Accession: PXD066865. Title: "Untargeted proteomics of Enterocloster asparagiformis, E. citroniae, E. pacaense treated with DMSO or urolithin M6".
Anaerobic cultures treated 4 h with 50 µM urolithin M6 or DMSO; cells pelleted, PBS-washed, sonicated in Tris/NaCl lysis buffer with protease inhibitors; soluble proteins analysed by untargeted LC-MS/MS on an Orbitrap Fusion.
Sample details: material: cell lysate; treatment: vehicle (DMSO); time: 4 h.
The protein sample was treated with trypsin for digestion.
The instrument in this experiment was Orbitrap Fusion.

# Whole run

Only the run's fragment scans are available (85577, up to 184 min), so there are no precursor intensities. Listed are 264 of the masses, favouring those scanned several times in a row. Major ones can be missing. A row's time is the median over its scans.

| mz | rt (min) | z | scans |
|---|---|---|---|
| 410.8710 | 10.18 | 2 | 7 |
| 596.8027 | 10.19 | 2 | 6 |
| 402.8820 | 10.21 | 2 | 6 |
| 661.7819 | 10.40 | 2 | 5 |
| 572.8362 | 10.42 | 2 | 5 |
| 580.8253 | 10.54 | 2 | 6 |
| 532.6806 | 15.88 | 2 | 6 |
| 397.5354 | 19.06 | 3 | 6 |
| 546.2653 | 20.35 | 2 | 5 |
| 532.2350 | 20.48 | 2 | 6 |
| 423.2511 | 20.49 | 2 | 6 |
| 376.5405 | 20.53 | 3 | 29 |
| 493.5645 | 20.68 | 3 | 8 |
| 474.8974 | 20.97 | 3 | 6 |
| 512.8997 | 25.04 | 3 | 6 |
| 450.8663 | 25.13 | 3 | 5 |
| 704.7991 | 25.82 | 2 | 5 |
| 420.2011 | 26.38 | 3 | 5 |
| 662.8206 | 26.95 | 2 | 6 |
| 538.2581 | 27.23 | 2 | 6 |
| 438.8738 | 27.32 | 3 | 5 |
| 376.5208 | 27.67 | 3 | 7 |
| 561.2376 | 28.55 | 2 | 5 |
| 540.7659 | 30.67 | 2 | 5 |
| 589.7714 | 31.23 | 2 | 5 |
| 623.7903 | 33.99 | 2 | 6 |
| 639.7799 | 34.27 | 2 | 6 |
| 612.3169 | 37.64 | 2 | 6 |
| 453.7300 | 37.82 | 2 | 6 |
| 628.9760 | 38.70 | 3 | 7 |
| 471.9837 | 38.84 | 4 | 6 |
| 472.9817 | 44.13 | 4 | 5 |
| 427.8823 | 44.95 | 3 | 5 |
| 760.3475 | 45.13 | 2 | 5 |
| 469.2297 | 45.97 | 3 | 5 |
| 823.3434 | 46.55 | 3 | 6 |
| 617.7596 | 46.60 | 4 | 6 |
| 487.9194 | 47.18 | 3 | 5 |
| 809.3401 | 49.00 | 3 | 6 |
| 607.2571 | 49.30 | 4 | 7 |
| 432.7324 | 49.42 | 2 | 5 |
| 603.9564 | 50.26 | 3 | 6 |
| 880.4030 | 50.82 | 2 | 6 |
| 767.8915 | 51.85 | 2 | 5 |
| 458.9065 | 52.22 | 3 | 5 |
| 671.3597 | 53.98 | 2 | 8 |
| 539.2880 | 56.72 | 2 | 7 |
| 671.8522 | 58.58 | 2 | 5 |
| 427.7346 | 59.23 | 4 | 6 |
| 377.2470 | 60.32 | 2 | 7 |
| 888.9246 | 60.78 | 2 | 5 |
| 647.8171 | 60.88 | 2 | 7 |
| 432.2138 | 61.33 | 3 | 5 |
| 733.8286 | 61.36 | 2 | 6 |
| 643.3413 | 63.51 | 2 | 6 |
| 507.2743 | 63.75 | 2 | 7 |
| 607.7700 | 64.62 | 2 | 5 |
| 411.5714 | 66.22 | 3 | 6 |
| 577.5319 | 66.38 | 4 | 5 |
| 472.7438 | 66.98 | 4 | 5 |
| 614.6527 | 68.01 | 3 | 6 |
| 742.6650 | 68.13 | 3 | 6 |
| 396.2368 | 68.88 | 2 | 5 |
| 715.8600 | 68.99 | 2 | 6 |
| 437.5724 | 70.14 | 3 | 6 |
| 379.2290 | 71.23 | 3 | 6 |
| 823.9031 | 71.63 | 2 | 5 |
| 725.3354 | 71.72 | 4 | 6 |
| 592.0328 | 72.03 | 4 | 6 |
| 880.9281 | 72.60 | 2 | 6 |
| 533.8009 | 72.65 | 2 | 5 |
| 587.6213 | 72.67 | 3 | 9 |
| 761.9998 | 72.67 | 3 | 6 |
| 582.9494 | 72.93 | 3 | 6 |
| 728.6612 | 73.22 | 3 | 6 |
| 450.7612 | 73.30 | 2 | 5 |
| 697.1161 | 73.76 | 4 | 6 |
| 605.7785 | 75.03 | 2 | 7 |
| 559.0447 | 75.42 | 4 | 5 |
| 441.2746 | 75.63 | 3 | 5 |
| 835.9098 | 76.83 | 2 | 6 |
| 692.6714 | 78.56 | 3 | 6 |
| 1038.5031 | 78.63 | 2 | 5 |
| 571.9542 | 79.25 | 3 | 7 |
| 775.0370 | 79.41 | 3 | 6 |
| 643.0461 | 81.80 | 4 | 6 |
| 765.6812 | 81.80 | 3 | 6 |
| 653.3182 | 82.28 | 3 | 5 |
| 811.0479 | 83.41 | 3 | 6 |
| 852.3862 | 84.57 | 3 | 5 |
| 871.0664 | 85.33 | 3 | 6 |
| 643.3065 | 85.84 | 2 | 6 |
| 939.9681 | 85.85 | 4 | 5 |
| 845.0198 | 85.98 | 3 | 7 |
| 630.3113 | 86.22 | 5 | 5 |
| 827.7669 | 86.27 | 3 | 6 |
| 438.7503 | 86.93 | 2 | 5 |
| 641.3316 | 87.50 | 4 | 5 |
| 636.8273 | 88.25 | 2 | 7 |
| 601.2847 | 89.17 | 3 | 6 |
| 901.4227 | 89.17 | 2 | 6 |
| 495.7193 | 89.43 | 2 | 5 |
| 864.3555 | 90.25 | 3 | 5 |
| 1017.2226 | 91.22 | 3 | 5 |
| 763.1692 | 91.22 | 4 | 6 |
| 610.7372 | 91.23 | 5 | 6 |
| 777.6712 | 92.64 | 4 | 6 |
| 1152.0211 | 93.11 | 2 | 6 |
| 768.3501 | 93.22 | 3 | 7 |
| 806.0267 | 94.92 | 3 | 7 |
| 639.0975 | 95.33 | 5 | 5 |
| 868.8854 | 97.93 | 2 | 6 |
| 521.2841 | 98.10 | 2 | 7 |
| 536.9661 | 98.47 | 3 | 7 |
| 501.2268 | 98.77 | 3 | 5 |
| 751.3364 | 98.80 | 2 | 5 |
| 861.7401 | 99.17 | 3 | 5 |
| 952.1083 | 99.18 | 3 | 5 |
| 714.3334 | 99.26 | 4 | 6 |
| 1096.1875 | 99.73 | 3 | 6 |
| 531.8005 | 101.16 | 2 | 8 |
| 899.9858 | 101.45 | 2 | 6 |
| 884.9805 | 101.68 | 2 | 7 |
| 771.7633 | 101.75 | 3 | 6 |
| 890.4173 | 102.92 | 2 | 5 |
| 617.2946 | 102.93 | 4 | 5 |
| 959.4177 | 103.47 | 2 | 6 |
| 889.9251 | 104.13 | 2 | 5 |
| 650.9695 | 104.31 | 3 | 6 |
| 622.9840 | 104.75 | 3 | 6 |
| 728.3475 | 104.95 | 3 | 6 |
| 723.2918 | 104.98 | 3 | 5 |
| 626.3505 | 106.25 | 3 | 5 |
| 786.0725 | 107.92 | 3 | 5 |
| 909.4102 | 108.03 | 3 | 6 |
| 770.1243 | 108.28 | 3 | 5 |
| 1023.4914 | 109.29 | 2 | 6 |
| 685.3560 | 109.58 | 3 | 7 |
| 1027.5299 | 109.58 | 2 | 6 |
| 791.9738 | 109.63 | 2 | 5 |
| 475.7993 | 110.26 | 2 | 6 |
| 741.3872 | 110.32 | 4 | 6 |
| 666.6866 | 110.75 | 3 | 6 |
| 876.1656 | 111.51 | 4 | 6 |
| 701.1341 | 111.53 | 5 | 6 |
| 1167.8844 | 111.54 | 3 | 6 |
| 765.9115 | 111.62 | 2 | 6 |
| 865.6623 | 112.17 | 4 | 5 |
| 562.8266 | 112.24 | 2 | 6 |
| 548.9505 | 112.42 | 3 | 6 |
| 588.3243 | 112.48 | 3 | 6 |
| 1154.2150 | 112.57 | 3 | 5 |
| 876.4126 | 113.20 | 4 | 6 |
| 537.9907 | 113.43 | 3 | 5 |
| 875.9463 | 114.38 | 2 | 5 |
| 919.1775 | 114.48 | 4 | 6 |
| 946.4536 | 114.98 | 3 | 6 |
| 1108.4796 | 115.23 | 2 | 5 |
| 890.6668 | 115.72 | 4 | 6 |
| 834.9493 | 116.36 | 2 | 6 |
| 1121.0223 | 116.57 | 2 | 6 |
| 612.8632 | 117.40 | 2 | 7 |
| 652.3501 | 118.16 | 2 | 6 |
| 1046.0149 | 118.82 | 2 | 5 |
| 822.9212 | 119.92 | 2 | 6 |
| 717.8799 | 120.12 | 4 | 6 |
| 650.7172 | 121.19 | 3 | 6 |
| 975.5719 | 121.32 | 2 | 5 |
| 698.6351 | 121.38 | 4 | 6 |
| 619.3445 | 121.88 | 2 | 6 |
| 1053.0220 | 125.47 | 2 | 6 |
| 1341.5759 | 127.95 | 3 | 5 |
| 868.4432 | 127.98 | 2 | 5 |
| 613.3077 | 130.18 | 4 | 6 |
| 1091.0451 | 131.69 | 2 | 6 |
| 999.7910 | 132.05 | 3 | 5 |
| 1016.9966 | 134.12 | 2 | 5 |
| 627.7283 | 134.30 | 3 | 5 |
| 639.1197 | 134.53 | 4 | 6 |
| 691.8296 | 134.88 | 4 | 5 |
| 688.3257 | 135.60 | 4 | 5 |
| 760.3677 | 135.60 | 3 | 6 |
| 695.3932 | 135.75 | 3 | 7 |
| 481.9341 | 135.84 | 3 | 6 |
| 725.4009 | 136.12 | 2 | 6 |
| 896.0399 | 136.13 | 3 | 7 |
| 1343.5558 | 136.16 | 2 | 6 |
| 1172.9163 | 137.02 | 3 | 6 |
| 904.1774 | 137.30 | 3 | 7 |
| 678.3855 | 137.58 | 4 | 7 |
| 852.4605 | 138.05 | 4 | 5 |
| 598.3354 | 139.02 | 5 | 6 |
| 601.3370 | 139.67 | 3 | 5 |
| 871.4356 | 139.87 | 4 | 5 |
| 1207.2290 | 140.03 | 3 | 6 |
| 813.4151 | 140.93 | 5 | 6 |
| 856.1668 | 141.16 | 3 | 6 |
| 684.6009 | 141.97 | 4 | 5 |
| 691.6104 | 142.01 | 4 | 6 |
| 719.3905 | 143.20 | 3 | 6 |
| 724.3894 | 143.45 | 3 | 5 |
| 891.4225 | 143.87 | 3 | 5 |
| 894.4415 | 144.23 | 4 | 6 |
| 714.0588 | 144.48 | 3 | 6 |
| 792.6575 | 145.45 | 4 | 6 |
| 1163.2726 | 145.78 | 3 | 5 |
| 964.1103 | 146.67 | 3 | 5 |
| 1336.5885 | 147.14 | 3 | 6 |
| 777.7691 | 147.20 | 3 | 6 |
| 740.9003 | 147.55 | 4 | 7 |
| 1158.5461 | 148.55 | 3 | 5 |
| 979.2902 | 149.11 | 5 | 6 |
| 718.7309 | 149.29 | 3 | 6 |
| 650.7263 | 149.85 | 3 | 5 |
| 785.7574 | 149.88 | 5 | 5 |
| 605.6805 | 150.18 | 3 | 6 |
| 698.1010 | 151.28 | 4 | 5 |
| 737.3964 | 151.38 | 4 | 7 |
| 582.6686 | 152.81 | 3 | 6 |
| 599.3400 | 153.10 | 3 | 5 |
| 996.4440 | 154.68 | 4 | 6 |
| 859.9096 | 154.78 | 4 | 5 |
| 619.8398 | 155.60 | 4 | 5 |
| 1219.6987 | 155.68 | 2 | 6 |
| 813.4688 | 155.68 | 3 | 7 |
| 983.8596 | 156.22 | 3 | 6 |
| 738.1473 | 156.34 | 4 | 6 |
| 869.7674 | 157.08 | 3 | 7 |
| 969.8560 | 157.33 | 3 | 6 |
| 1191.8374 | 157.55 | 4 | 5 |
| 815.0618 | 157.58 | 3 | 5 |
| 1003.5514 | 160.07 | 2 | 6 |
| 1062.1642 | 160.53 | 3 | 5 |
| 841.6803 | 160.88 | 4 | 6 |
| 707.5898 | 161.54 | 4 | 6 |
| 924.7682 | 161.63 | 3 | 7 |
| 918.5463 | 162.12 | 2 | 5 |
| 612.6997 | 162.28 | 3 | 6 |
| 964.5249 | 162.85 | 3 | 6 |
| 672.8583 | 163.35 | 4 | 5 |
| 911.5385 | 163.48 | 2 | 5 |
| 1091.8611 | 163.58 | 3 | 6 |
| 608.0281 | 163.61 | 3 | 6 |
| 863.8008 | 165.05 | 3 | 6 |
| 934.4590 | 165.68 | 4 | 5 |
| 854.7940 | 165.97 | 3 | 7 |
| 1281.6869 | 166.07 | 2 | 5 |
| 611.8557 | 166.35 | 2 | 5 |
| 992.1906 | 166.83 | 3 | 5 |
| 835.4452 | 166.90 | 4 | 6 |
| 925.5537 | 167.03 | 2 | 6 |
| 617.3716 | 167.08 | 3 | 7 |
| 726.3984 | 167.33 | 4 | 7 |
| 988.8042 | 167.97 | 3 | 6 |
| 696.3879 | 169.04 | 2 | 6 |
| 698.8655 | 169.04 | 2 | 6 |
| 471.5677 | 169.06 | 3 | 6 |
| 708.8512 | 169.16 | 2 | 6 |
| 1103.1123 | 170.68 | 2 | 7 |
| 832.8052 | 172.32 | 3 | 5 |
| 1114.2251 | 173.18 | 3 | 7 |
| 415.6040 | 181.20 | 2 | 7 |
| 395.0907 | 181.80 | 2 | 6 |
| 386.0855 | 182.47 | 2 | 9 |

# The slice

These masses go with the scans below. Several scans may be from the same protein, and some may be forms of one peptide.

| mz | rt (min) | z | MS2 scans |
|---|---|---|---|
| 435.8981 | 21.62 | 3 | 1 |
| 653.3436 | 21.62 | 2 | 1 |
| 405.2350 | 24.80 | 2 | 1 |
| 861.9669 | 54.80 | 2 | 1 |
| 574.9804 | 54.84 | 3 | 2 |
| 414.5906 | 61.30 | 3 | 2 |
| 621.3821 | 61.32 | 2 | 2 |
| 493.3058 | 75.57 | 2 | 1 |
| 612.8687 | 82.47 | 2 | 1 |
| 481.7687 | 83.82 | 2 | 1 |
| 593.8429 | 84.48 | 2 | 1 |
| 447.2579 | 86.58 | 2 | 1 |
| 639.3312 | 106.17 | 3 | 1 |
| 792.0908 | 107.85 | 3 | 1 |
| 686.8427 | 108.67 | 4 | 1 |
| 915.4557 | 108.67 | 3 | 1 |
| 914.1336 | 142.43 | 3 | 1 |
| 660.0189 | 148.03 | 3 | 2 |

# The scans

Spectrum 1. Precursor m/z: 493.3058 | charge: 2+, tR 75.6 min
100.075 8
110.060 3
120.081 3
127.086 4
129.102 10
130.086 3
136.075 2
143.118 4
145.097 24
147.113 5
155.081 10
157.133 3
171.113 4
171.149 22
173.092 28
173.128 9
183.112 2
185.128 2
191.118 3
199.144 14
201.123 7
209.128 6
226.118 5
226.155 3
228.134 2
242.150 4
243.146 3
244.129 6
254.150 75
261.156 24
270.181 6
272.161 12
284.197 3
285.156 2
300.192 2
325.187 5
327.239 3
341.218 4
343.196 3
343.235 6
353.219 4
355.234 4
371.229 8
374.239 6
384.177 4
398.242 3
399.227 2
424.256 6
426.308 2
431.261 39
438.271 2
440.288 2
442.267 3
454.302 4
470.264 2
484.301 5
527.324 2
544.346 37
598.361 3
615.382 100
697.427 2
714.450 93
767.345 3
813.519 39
Best candidate: ATVVALGLNK (0.99)
From: Large ribosomal subunit protein uL30 (rpmD, A0ABV1DAJ1, Enterocloster hominis)
Assigned peaks: 147.113 is y1; 261.156 is y2; 374.239 is y3; 431.261 is y4; 544.346 is y5; 615.382 is y6; 714.450 is y7; 813.519 is y8; 173.092 is b2; 272.161 is b3; 371.229 is b4; 442.267 is b5; 129.102 is y1-H2O; 130.086 is y1-NH3; 243.146 is y2-H2O; 244.129 is y2-NH3; 527.324 is y5-NH3; 598.361 is y6-NH3; 697.427 is y7-NH3; 155.081 is b2-H2O; 254.150 is b3-H2O; 353.219 is b4-H2O; 424.256 is b5-H2O; 145.097 is a2; 343.235 is a4; 484.301 is precursor-H2O++; 143.118 is int. VA-CO; 157.133 is int. AL-CO; 171.113 is int. VA; 171.149 is int. VV-CO; 173.128 is int. TV-CO; 183.112 is int. TV-H2O; 185.128 is int. AL; 199.144 is int. VV; 201.123 is int. TV; 228.134 is int. LN; 242.150 is int. ALG; 270.181 is int. VVA; 284.197 is int. VAL; 285.156 is int. GLN; 300.192 is int. TVV; 341.218 is int. VALG; 355.234 is int. ALGL; 398.242 is int. LGLN

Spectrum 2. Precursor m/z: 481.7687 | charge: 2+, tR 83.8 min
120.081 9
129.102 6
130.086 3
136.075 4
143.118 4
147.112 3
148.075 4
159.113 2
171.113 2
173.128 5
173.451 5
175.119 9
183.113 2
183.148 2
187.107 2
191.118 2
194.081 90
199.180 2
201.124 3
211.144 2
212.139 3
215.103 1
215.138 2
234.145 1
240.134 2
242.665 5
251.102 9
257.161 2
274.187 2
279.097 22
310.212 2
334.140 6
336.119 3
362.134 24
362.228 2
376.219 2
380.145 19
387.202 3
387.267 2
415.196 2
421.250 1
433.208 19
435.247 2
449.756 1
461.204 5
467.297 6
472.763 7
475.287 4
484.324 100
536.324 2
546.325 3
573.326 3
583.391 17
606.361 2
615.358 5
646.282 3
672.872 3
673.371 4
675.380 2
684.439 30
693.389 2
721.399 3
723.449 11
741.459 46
Best candidate: YDTVPIVR (0.75); none of these (0.25)
Assigned peaks: 175.119 is y1; 274.187 is y2; 387.267 is y3; 484.324 is y4; 242.665 is y4++; 583.391 is y5; 684.439 is y6; 279.097 is b2; 380.145 is b3; 257.161 is y2-NH3; 467.297 is y4-NH3; 362.134 is b3-H2O; 461.204 is b4-H2O; 251.102 is a2; 472.763 is precursor-H2O++; 173.128 is int. TV-CO; 183.113 is int. TV-H2O; 183.148 is int. PI-CO; 201.124 is int. TV; 211.144 is int. PI; 310.212 is int. VPI; 136.075 is immonium Y

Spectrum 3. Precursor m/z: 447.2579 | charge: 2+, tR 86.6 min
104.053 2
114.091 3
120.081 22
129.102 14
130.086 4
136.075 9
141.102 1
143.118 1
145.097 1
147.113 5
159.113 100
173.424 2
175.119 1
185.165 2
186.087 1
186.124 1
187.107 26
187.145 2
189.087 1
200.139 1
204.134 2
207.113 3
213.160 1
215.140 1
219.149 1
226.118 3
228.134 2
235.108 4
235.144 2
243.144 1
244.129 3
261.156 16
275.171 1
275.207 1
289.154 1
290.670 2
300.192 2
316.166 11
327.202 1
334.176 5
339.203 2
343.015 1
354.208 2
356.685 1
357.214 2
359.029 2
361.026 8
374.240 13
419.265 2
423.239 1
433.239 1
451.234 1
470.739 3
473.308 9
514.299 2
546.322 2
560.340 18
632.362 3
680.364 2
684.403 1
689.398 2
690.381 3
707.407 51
Best candidate: SVFSVLNK (0.99)
From: Putative indolepyruvate ferredoxin oxidoreductase, alpha subunit (CLOSTASPAR_05071, C0D724, [Clostridium] asparagiforme)
Assigned peaks: 147.113 is y1; 261.156 is y2; 374.240 is y3; 473.308 is y4; 560.340 is y5; 707.407 is y6; 354.208 is y6++; 187.107 is b2; 334.176 is b3; 129.102 is y1-H2O; 130.086 is y1-NH3; 243.144 is y2-H2O; 244.129 is y2-NH3; 357.214 is y3-NH3; 689.398 is y6-H2O; 690.381 is y6-NH3; 316.166 is b3-H2O; 159.113 is a2; 185.165 is int. VL-CO; 200.139 is int. LN-CO; 207.113 is int. FS-CO; 213.160 is int. VL; 228.134 is int. LN; 235.108 is int. FS; 300.192 is int. SVL; 327.202 is int. VLN; 120.081 is immonium F

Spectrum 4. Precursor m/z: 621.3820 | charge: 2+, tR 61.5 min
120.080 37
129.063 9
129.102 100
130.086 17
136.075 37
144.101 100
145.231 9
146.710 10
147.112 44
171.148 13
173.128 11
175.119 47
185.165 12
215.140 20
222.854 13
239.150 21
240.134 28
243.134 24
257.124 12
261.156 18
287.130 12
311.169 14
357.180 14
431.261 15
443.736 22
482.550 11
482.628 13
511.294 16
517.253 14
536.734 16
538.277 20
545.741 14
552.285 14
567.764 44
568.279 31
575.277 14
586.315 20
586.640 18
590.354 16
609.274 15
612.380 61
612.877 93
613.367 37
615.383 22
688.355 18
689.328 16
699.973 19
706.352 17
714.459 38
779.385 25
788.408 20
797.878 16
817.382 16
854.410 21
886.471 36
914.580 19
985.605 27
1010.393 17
Against scan 1, this peptide measures about 256.15 Da heavier. The peaks in common include scan 1's y1, y2, y4, y6 and y7.
Best candidate: QKATVVALGLNK (0.99)
From: Large ribosomal subunit protein uL30 (rpmD, A0ABV1DAJ1, Enterocloster hominis)
Assigned peaks: 147.112 is y1; 261.156 is y2; 431.261 is y4; 615.383 is y6; 714.459 is y7; 985.605 is y10; 129.102 is y1-H2O; 130.086 is y1-NH3; 239.150 is b2-H2O; 240.134 is b2-NH3; 311.169 is b3-NH3; 511.294 is b5-NH3; 612.380 is precursor-H2O++; 612.877 is precursor-NH3++

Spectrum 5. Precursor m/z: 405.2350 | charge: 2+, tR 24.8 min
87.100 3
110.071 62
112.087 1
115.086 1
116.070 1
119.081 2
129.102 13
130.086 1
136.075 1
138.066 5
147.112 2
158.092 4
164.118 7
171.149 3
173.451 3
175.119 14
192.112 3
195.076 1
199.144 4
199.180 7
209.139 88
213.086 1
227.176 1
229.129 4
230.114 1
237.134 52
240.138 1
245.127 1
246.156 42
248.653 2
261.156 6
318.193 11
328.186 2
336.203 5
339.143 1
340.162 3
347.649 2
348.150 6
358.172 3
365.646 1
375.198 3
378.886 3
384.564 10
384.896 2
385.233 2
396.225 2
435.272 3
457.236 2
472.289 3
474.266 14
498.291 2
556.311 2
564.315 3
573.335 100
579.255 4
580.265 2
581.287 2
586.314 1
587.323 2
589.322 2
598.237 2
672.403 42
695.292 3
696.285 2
Best candidate: HVVVEAR (0.99)
From: Putative indolepyruvate ferredoxin oxidoreductase, alpha subunit (CLOSTASPAR_05071, C0D724, [Clostridium] asparagiforme)
Assigned peaks: 175.119 is y1; 246.156 is y2; 375.198 is y3; 474.266 is y4; 573.335 is y5; 672.403 is y6; 237.134 is b2; 336.203 is b3; 435.272 is b4; 564.315 is b5; 158.092 is y1-NH3; 229.129 is y2-NH3; 358.172 is y3-NH3; 457.236 is y4-NH3; 556.311 is y5-NH3; 318.193 is b3-H2O; 209.139 is a2; 171.149 is int. VV-CO; 199.144 is int. VV; 328.186 is int. VVE; 110.071 is immonium H; 112.087 is immonium R-NH3

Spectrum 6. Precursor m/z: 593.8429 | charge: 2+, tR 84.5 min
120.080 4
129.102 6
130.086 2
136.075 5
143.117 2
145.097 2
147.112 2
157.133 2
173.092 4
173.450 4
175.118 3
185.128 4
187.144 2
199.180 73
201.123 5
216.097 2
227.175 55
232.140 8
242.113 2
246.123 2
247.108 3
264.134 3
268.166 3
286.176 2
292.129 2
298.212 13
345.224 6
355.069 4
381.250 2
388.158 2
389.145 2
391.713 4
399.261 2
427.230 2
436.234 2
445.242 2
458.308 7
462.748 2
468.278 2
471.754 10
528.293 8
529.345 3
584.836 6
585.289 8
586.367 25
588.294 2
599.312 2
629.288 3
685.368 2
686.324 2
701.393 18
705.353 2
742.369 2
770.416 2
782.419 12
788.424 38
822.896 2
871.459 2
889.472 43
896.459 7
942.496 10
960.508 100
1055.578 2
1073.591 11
Best candidate: ILATSDGALLGR (0.99)
From: N5-carboxyaminoimidazole ribonucleotide mutase (purE, A0AA41FBS1, Enterocloster citroniae)
Assigned peaks: 175.118 is y1; 232.140 is y2; 345.224 is y3; 458.308 is y4; 529.345 is y5; 586.367 is y6; 701.393 is y7; 788.424 is y8; 889.472 is y9; 445.242 is y9++; 960.508 is y10; 1073.591 is y11; 227.175 is b2; 298.212 is b3; 399.261 is b4; 770.416 is y8-H2O; 871.459 is y9-H2O; 436.234 is y9-H2O++; 942.496 is y10-H2O; 471.754 is y10-H2O++; 1055.578 is y11-H2O; 528.293 is y11-H2O++; 381.250 is b4-H2O; 468.278 is b5-H2O; 199.180 is a2; 584.836 is precursor-H2O++; 145.097 is int. AT-CO; 157.133 is int. LA-CO; 173.092 is int. AT; 185.128 is int. LA; 268.166 is int. LAT-H2O; 286.176 is int. LAT

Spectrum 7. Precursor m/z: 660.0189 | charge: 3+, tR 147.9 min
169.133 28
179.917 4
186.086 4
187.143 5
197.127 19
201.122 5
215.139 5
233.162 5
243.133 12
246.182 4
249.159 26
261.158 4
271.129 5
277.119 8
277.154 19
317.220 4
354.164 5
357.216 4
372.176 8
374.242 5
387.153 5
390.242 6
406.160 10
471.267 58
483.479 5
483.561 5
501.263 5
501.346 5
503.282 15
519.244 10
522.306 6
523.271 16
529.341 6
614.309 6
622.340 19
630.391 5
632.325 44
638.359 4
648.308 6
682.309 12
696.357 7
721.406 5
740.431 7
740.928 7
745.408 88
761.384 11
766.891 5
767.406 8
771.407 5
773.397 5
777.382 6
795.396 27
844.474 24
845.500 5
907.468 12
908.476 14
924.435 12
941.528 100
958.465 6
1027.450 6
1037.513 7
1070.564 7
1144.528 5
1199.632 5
Best candidate: LYIFEELEPVIEEQVK (0.99)
From: Putative indolepyruvate ferredoxin oxidoreductase, alpha subunit (CLOSTASPAR_05071, C0D724, [Clostridium] asparagiforme)
Assigned peaks: 246.182 is y2; 374.242 is y3; 503.282 is y4; 632.325 is y5; 745.408 is y6; 844.474 is y7; 941.528 is y8; 471.267 is y8++; 1070.564 is y9; 277.154 is b2; 390.242 is b3; 795.396 is b6; 908.476 is b7; 1037.513 is b8; 357.216 is y3-NH3; 614.309 is y5-H2O; 777.382 is b6-H2O; 249.159 is a2; 169.133 is int. PV-CO; 197.127 is int. PV; 215.139 is int. EL-CO; 233.162 is int. IF-CO; 243.133 is int. EL; 261.158 is int. IF; 277.119 is int. FE; 354.164 is int. EEL-H2O; 372.176 is int. EEL; 387.153 is int. EEQ; 406.160 is int. FEE; 519.244 is int. IFEE; 696.357 is int. PVIEEQ
Probable second peptide in the scan: AAFEEAEHAAKFAELLGEVVTSSTK [z=4] - 523.271 is y5; 622.340 is y6; 721.406 is y7; 907.468 is y9; 1027.450 is b10

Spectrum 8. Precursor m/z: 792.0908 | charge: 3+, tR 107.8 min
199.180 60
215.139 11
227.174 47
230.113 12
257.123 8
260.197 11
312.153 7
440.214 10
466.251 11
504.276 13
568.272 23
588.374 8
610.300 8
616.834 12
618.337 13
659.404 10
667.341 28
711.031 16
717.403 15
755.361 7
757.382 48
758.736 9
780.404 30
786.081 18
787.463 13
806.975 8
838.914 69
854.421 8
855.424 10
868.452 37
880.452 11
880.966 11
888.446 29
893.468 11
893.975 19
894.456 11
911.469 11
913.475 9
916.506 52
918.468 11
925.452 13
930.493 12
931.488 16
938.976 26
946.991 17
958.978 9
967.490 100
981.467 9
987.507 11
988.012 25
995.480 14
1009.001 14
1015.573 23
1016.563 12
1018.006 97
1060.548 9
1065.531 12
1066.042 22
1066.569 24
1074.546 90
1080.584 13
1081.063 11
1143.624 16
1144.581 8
Best candidate: LILTGTVYPQELDGRVDEVTR (0.90)
From: Cob(I)yrinic acid a,c-diamide adenosyltransferase (CLOSTASPAR_02958, C0D121, [Clostridium] asparagiforme)
Assigned peaks: 504.276 is y4; 931.488 is y8; 466.251 is y8++; 757.382 is y13++; 838.914 is y14++; 888.446 is y15++; 938.976 is y16++; 967.490 is y17++; 1018.006 is y18++; 1074.546 is y19++; 227.174 is b2; 913.475 is y8-H2O; 958.978 is y17-NH3++; 1009.001 is y18-H2O++; 1065.531 is y19-H2O++; 1066.042 is y19-NH3++; 199.180 is a2; 786.081 is precursor-H2O+++; 215.139 is int. LT

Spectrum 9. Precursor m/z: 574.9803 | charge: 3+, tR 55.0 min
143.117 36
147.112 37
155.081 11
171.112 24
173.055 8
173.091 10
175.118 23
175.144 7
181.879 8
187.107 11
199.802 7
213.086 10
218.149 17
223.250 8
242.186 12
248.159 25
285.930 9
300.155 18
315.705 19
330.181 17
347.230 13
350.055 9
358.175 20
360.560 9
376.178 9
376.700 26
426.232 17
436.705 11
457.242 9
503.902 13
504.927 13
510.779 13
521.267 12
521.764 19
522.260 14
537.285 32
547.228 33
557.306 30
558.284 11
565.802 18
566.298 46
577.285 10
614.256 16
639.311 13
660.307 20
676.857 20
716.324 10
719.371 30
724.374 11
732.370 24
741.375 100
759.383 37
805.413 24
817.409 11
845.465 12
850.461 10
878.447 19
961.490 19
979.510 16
Best candidate: LKEYSEGLKNDVVTK (0.98)
From: N5-carboxyaminoimidazole ribonucleotide mutase (purE, A0AA41FBS1, Enterocloster citroniae)
Assigned peaks: 147.112 is y1; 248.159 is y2; 347.230 is y3; 676.857 is y12++; 741.375 is y13++; 805.413 is y14++; 537.285 is y14+++; 242.186 is b2; 639.311 is b11++; 732.370 is b6-H2O; 300.155 is int. EGL; 457.242 is int. KNDV

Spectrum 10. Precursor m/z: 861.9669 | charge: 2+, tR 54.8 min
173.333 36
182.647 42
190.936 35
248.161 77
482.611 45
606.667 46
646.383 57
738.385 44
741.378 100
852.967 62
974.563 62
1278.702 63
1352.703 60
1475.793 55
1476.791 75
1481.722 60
Best candidate: LKEYSEGLKNDVVTK (0.60); none of these (0.40)
From: N5-carboxyaminoimidazole ribonucleotide mutase (purE, A0AA41FBS1, Enterocloster citroniae), if the peptide is right
Assigned peaks: 248.161 is y2; 1352.703 is y12; 1481.722 is y13; 741.378 is y13++; 1475.793 is b13; 738.385 is b13++; 852.967 is precursor-H2O++; 1476.791 is b13 iso1

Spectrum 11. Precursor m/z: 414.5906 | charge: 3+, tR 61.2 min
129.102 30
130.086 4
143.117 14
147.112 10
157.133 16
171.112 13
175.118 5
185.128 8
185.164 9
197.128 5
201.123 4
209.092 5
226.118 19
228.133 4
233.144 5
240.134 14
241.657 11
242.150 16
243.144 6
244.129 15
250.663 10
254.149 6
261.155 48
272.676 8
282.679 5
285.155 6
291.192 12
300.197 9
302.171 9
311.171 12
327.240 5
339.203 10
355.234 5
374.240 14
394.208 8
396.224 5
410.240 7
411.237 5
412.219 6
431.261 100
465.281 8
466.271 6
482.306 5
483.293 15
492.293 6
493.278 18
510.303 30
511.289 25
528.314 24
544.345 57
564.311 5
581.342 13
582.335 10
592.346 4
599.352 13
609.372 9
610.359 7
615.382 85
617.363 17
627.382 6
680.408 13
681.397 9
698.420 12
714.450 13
Same neutral mass as scan 4, at another charge and at about the same time. Recurring here: scan 4's y1, y2, y4, y6 and y7.
Best candidate: QKATVVALGLNK (0.99)
From: Large ribosomal subunit protein uL30 (rpmD, A0ABV1DAJ1, Enterocloster hominis)
Assigned peaks: 147.112 is y1; 261.155 is y2; 374.240 is y3; 431.261 is y4; 544.345 is y5; 272.676 is y5++; 615.382 is y6; 714.450 is y7; 528.314 is b5; 627.382 is b6; 698.420 is b7; 129.102 is y1-H2O; 130.086 is y1-NH3; 243.144 is y2-H2O; 244.129 is y2-NH3; 240.134 is b2-NH3; 311.171 is b3-NH3; 411.237 is b4-H2O; 412.219 is b4-NH3; 510.303 is b5-H2O; 511.289 is b5-NH3; 609.372 is b6-H2O; 610.359 is b6-NH3; 680.408 is b7-H2O; 681.397 is b7-NH3; 482.306 is b10-H2O++; 143.117 is int. VA-CO; 157.133 is int. AL-CO; 171.112 is int. VA; 185.128 is int. AL; 201.123 is int. TV; 228.133 is int. LN; 242.150 is int. ALG; 285.155 is int. GLN; 355.234 is int. ALGL

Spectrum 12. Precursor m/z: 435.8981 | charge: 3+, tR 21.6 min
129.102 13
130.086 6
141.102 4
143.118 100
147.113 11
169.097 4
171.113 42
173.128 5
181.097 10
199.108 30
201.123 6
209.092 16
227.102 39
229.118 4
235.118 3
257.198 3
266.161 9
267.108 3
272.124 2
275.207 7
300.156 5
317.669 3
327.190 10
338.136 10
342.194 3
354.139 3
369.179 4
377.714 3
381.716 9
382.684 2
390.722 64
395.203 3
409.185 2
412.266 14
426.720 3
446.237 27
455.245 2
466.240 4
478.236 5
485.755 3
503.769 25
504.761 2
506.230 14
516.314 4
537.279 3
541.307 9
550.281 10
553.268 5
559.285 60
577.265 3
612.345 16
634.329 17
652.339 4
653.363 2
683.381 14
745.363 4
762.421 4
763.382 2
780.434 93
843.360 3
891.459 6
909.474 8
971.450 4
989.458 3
Best candidate: AVEPEPAAEHKK (0.99)
From: DAK2 domain fusion protein YloV (CLOSTASPAR_02802, C0D0L6, [Clostridium] asparagiforme)
Assigned peaks: 147.113 is y1; 275.207 is y2; 412.266 is y3; 541.307 is y4; 612.345 is y5; 683.381 is y6; 342.194 is y6++; 780.434 is y7; 390.722 is y7++; 909.474 is y8; 455.245 is y8++; 503.769 is y9++; 171.113 is b2; 300.156 is b3; 129.102 is y1-H2O; 130.086 is y1-NH3; 257.198 is y2-H2O; 762.421 is y7-H2O; 381.716 is y7-H2O++; 891.459 is y8-H2O; 446.237 is y8-H2O++; 559.285 is y10-H2O++; 143.118 is a2; 141.102 is int. PA-CO; 169.097 is int. PA; 199.108 is int. EP-CO; 201.123 is int. VE-CO; 209.092 is int. EP-H2O; 227.102 is int. EP; 229.118 is int. VE; 266.161 is int. HK; 267.108 is int. EH; 272.124 is int. AAE; 369.179 is int. EPAA; 395.203 is int. EHK; 409.185 is int. AAEH; 466.240 is int. AEHK; 634.329 is int. PAAEHK

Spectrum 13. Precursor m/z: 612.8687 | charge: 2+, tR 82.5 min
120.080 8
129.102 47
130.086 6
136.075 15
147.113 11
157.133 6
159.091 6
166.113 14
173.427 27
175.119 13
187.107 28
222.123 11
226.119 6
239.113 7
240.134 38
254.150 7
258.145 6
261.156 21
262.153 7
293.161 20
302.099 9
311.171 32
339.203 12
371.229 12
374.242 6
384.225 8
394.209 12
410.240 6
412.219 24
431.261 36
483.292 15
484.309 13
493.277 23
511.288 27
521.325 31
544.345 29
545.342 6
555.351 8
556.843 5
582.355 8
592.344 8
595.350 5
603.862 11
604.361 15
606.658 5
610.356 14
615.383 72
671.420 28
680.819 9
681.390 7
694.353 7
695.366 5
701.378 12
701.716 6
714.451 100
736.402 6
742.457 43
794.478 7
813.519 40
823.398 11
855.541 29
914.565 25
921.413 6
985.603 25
Relative to scan 4, this peptide measures about 17.03 Da lighter. Shared peaks include scan 4's y1, y2, y4, y6, y7 and y10.
Best candidate: [Gln->pyro-Glu]-QKATVVALGLNK (0.99)
From: Large ribosomal subunit protein uL30 (rpmD, A0ABV1DAJ1, Enterocloster hominis)
Assigned peaks: 147.113 is y1; 261.156 is y2; 374.242 is y3; 431.261 is y4; 544.345 is y5; 615.383 is y6; 714.451 is y7; 813.519 is y8; 914.565 is y9; 985.603 is y10; 240.134 is b2; 311.171 is b3; 412.219 is b4; 511.288 is b5; 610.356 is b6; 681.390 is b7; 794.478 is b8; 129.102 is y1-H2O; 130.086 is y1-NH3; 222.123 is b2-H2O; 293.161 is b3-H2O; 394.209 is b4-H2O; 493.277 is b5-H2O; 592.344 is b6-H2O; 384.225 is a4; 483.292 is a5; 603.862 is precursor-H2O++; 604.361 is precursor-NH3++; 371.229 is int. ATVV

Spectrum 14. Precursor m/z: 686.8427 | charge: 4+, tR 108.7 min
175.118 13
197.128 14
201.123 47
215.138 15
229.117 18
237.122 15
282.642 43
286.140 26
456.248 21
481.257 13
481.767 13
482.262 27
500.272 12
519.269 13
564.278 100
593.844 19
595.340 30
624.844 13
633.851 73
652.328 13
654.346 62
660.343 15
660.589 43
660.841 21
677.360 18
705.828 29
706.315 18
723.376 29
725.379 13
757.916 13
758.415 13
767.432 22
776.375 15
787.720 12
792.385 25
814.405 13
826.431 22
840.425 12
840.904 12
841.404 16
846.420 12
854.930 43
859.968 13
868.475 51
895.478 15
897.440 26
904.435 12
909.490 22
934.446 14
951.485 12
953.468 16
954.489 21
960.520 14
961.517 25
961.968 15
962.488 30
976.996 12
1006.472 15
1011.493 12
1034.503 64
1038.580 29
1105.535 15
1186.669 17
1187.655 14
Best candidate: LSHSQGLVELEERTEPFDIPYER (0.99)
From: Putative indolepyruvate ferredoxin oxidoreductase, alpha subunit (CLOSTASPAR_05071, C0D724, [Clostridium] asparagiforme)
Assigned peaks: 175.118 is y1; 564.278 is y4; 282.642 is y4++; 677.360 is y5; 792.385 is y6; 776.375 is y12++; 840.904 is y13++; 897.440 is y14++; 961.968 is y15++; 1011.493 is y16++; 201.123 is b2; 723.376 is b7; 951.485 is b9; 854.930 is b15++; 976.996 is b17++; 1034.503 is b18++; 814.405 is b21+++; 660.343 is y5-NH3; 846.420 is b15-NH3++; 841.404 is y13++ iso1

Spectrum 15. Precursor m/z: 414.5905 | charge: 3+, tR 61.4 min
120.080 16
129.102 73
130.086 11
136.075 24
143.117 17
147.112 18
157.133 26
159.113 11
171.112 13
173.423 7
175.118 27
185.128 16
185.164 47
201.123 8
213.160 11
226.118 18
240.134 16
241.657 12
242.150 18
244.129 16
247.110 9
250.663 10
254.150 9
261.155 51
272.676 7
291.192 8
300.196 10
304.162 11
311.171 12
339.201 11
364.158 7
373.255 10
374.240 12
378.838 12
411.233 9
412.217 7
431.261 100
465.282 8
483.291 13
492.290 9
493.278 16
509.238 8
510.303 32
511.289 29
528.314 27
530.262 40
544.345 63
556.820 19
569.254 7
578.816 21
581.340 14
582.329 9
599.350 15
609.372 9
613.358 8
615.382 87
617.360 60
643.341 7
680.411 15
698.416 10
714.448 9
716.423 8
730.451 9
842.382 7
The same neutral mass as scan 4, at another charge and at about the same time. Shared peaks include that scan's y1, y2, y4, y6 and y7.
Best candidate: QKATVVALGLNK (0.99)
From: Large ribosomal subunit protein uL30 (rpmD, A0ABV1DAJ1, Enterocloster hominis)
Assigned peaks: 147.112 is y1; 261.155 is y2; 374.240 is y3; 431.261 is y4; 544.345 is y5; 272.676 is y5++; 615.382 is y6; 714.448 is y7; 528.314 is b5; 698.416 is b7; 129.102 is y1-H2O; 130.086 is y1-NH3; 244.129 is y2-NH3; 240.134 is b2-NH3; 120.080 is b2-H2O++; 311.171 is b3-NH3; 411.233 is b4-H2O; 412.217 is b4-NH3; 510.303 is b5-H2O; 511.289 is b5-NH3; 609.372 is b6-H2O; 680.411 is b7-H2O; 143.117 is int. VA-CO; 157.133 is int. AL-CO; 171.112 is int. VA; 185.128 is int. AL; 201.123 is int. TV; 242.150 is int. ALG

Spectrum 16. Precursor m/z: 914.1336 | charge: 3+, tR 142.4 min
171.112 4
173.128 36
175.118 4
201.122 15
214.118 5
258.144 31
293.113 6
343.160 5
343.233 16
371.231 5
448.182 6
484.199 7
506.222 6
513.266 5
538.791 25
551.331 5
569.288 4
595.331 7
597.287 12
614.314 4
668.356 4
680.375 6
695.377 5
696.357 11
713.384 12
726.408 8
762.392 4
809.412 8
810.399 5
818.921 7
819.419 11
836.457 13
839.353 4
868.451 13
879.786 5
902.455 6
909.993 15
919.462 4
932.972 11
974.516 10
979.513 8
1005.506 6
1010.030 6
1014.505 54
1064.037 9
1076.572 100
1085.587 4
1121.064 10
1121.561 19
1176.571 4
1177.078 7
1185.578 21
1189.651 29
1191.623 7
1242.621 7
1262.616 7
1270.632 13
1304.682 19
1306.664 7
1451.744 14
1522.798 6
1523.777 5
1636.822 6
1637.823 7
Best candidate: SLGIENVYEVNAFDLPGLEETFKR (0.99)
From: Putative indolepyruvate ferredoxin oxidoreductase, alpha subunit (CLOSTASPAR_05071, C0D724, [Clostridium] asparagiforme)
Assigned peaks: 175.118 is y1; 551.331 is y4; 680.375 is y5; 809.412 is y6; 979.513 is y8; 1076.572 is y9; 538.791 is y9++; 1189.651 is y10; 595.331 is y10++; 1304.682 is y11; 1451.744 is y12; 1522.798 is y13; 1636.822 is y14; 818.921 is y14++; 868.451 is y15++; 932.972 is y16++; 1014.505 is y17++; 1064.037 is y18++; 1121.064 is y19++; 1185.578 is y20++; 1270.632 is y22++; 201.122 is b2; 258.144 is b3; 371.231 is b4; 614.314 is b6; 713.384 is b7; 810.399 is y14-NH3++; 1176.571 is y20-H2O++; 1177.078 is y20-NH3++; 597.287 is b6-NH3; 695.377 is b7-H2O; 696.357 is b7-NH3; 173.128 is a2; 343.233 is a4; 171.112 is int. LG; 214.118 is int. NV; 293.113 is int. YE; 343.160 is int. ENV; 448.182 is int. NAFD; 506.222 is int. ENVY; 819.419 is y14++ iso1; 1121.561 is y19++ iso1; 1637.823 is y14 iso1

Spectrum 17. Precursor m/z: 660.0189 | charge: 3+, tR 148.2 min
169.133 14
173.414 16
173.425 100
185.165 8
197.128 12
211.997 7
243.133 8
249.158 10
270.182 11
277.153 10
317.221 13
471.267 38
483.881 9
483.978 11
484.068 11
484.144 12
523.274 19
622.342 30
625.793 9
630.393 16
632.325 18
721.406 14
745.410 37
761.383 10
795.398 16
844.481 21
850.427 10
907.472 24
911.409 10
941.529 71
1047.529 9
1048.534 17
The same precursor as scan 7 and at about the same time. The peaks in common include scan 7's b2, b6, y5, y6, y7, y8 and y8++.
Best candidate: LYIFEELEPVIEEQVK (0.90)
From: Putative indolepyruvate ferredoxin oxidoreductase, alpha subunit (CLOSTASPAR_05071, C0D724, [Clostridium] asparagiforme)
Assigned peaks: 632.325 is y5; 745.410 is y6; 844.481 is y7; 941.529 is y8; 471.267 is y8++; 277.153 is b2; 795.398 is b6; 249.158 is a2
Probable second peptide in the scan: AAFEEAEHAAKFAELLGEVVTSSTK [z=4] - 523.274 is y5; 622.342 is y6; 721.406 is y7; 907.472 is y9

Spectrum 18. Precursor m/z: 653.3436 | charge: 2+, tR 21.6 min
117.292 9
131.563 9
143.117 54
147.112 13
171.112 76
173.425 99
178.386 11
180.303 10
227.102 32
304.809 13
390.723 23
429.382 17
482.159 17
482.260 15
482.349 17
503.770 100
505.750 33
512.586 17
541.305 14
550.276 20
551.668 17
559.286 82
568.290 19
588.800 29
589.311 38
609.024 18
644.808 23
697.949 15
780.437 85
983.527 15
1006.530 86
The same neutral mass as scan 12, at another charge and at about the same time. The peaks in common include scan 12's b2, y1, y4, y7, y7++ and y9++.
Best candidate: AVEPEPAAEHKK (0.90)
From: DAK2 domain fusion protein YloV (CLOSTASPAR_02802, C0D0L6, [Clostridium] asparagiforme)
Assigned peaks: 147.112 is y1; 541.305 is y4; 780.437 is y7; 390.723 is y7++; 1006.530 is y9; 503.770 is y9++; 568.290 is y10++; 171.112 is b2; 559.286 is y10-H2O++; 143.117 is a2; 227.102 is int. EP

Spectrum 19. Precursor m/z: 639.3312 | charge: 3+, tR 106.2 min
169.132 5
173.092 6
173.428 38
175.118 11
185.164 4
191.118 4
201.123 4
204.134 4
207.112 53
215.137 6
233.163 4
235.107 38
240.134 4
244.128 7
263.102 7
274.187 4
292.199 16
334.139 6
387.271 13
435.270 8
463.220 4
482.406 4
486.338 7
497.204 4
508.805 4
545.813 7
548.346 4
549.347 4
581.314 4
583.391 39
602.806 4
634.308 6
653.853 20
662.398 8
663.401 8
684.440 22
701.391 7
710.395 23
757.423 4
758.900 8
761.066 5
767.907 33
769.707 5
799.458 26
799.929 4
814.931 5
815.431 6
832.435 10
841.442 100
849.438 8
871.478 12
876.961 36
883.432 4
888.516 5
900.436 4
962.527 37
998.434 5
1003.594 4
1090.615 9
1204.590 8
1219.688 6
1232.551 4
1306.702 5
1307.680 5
Best candidate: YAFDLSEKYDTPVIVR (0.99)
From: Putative indolepyruvate ferredoxin oxidoreductase, alpha subunit (CLOSTASPAR_05071, C0D724, [Clostridium] asparagiforme)
Assigned peaks: 175.118 is y1; 274.187 is y2; 387.271 is y3; 486.338 is y4; 583.391 is y5; 292.199 is y5++; 684.440 is y6; 799.458 is y7; 962.527 is y8; 1090.615 is y9; 545.813 is y9++; 1306.702 is y11; 653.853 is y11++; 710.395 is y12++; 767.907 is y13++; 841.442 is y14++; 876.961 is y15++; 235.107 is b2; 497.204 is b4; 1232.551 is b10; 701.391 is y12-H2O++; 758.900 is y13-H2O++; 832.435 is y14-H2O++; 207.112 is a2; 201.123 is int. LS; 263.102 is int. FD; 334.139 is int. AFD; 463.220 is int. FDLS

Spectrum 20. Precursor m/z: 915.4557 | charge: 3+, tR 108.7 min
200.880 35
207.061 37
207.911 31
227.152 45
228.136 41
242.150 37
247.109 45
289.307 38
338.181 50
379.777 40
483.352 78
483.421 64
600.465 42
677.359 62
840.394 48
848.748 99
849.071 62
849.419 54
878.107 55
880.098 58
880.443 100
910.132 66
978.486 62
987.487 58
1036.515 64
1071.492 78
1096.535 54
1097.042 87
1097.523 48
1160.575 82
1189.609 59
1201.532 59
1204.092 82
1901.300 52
Best candidate: LSHSQGLVELEERTEPFDIPYER (0.60); none of these (0.40)
From: Putative indolepyruvate ferredoxin oxidoreductase, alpha subunit (CLOSTASPAR_05071, C0D724, [Clostridium] asparagiforme), if the peptide is right
Assigned peaks: 677.359 is y5; 1036.515 is y8; 1096.535 is y18++; 1160.575 is y19++; 1204.092 is y20++; 848.748 is y21+++; 338.181 is b3; 1097.042 is y18++ iso1

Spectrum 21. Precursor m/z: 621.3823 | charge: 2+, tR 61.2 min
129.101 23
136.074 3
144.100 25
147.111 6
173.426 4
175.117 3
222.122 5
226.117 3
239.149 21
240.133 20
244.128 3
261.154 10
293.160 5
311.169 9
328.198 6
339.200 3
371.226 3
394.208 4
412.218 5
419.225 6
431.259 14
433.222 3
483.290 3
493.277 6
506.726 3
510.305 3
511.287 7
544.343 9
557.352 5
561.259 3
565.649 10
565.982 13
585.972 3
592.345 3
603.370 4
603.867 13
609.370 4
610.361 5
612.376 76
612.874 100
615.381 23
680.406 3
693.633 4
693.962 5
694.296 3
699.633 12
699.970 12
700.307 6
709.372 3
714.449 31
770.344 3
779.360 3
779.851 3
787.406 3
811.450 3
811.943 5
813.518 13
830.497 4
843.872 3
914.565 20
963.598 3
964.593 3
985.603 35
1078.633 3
Same neutral mass as scan 11, in a different charge state and at about the same time. Recurring here: scan 11's y1, y2, y4, y5, y6 and y7.
Best candidate: QKATVVALGLNK (0.99)
From: Large ribosomal subunit protein uL30 (rpmD, A0ABV1DAJ1, Enterocloster hominis)
Assigned peaks: 147.111 is y1; 261.154 is y2; 431.259 is y4; 544.343 is y5; 615.381 is y6; 714.449 is y7; 813.518 is y8; 914.565 is y9; 985.603 is y10; 557.352 is y11++; 328.198 is b3; 129.101 is y1-H2O; 244.128 is y2-NH3; 239.149 is b2-H2O; 240.133 is b2-NH3; 311.169 is b3-NH3; 412.218 is b4-NH3; 510.305 is b5-H2O; 511.287 is b5-NH3; 609.370 is b6-H2O; 680.406 is b7-H2O; 963.598 is b10-H2O; 1078.633 is b11-NH3; 612.376 is precursor-H2O++; 371.226 is int. ATVV; 612.874 is precursor-H2O++ iso1

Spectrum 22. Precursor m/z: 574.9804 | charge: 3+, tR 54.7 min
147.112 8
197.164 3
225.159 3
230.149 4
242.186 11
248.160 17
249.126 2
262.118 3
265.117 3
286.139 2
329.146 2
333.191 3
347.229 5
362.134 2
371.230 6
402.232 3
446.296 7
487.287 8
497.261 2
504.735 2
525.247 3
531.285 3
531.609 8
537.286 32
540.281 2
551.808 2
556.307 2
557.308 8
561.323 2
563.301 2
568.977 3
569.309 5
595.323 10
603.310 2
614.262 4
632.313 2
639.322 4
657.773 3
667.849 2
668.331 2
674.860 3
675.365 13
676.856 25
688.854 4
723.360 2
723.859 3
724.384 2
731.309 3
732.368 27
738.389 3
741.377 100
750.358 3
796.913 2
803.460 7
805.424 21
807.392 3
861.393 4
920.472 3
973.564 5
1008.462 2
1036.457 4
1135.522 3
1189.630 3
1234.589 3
Same precursor as scan 9 and at about the same time. The peaks in common include scan 9's b11++, y1, y2, y3, y12++, y13++, y14++ and y14+++.
Best candidate: LKEYSEGLKNDVVTK (0.99)
From: N5-carboxyaminoimidazole ribonucleotide mutase (purE, A0AA41FBS1, Enterocloster citroniae)
Assigned peaks: 147.112 is y1; 248.160 is y2; 347.229 is y3; 446.296 is y4; 561.323 is y5; 675.365 is y6; 803.460 is y7; 402.232 is y7++; 973.564 is y9; 487.287 is y9++; 551.808 is y10++; 1189.630 is y11; 595.323 is y11++; 676.856 is y12++; 741.377 is y13++; 805.424 is y14++; 537.286 is y14+++; 242.186 is b2; 371.230 is b3; 807.392 is b7; 920.472 is b8; 639.322 is b11++; 688.854 is b12++; 738.389 is b13++; 230.149 is y2-H2O; 667.849 is y12-H2O++; 796.913 is y14-NH3++; 225.159 is b2-NH3; 603.310 is b5-H2O; 568.977 is precursor-H2O+++; 569.309 is precursor-NH3+++; 329.146 is int. NDV

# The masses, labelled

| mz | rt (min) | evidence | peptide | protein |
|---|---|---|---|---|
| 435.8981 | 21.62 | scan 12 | AVEPEPAAEHKK | DAK2 domain fusion protein YloV (C0D0L6) |
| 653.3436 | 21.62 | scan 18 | AVEPEPAAEHKK | DAK2 domain fusion protein YloV (C0D0L6) |
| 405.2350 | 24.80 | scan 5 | HVVVEAR | Putative indolepyruvate ferredoxin oxidoreductase, alpha subunit (C0D724) |
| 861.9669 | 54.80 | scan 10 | LKEYSEGLKNDVVTK (uncertain) | purE, if the peptide is right |
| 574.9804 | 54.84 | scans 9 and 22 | LKEYSEGLKNDVVTK | purE |
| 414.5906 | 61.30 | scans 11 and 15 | QKATVVALGLNK | rpmD |
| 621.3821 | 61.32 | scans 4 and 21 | QKATVVALGLNK | rpmD |
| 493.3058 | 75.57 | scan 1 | ATVVALGLNK | rpmD |
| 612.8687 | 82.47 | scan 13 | [Gln->pyro-Glu]-QKATVVALGLNK | rpmD |
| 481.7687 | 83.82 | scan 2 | YDTVPIVR (uncertain) | - |
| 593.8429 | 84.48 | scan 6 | ILATSDGALLGR | purE |
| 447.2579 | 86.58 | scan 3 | SVFSVLNK | Putative indolepyruvate ferredoxin oxidoreductase, alpha subunit (C0D724) |
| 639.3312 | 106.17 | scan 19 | YAFDLSEKYDTPVIVR | Putative indolepyruvate ferredoxin oxidoreductase, alpha subunit (C0D724) |
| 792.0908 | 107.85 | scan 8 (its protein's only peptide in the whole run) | LILTGTVYPQELDGRVDEVTR | Cob(I)yrinic acid a,c-diamide adenosyltransferase (C0D121) (rests on one peptide) |
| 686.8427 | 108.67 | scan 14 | LSHSQGLVELEERTEPFDIPYER | Putative indolepyruvate ferredoxin oxidoreductase, alpha subunit (C0D724) |
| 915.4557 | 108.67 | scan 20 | LSHSQGLVELEERTEPFDIPYER (uncertain) | Putative indolepyruvate ferredoxin oxidoreductase, alpha subunit (C0D724), if the peptide is right |
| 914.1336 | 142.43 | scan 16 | SLGIENVYEVNAFDLPGLEETFKR | Putative indolepyruvate ferredoxin oxidoreductase, alpha subunit (C0D724) |
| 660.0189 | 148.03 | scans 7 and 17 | LYIFEELEPVIEEQVK | Putative indolepyruvate ferredoxin oxidoreductase, alpha subunit (C0D724) |

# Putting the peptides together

- Scans 1, 4, 11, 13, 15 and 21: 2 peptides of Large ribosomal subunit protein uL30 (rpmD, A0ABV1DAJ1, Enterocloster hominis). These scans cover residues 20-31 of its 60 residues.
- Scans 3, 5, 7, 14, 16, 17 and 19: 6 peptides of Putative indolepyruvate ferredoxin oxidoreductase, alpha subunit (CLOSTASPAR_05071, C0D724, [Clostridium] asparagiforme). These scans cover residues 40-55, 60-82, 98-104, 172-187, 243-250 and 369-392 of its 478 residues. Scan 20 may belong here too.
- Scans 6, 9 and 22: 2 peptides of N5-carboxyaminoimidazole ribonucleotide mutase (purE, A0AA41FBS1, Enterocloster citroniae). These scans cover residues 128-154 of its 171 residues. Scan 10 may belong here too.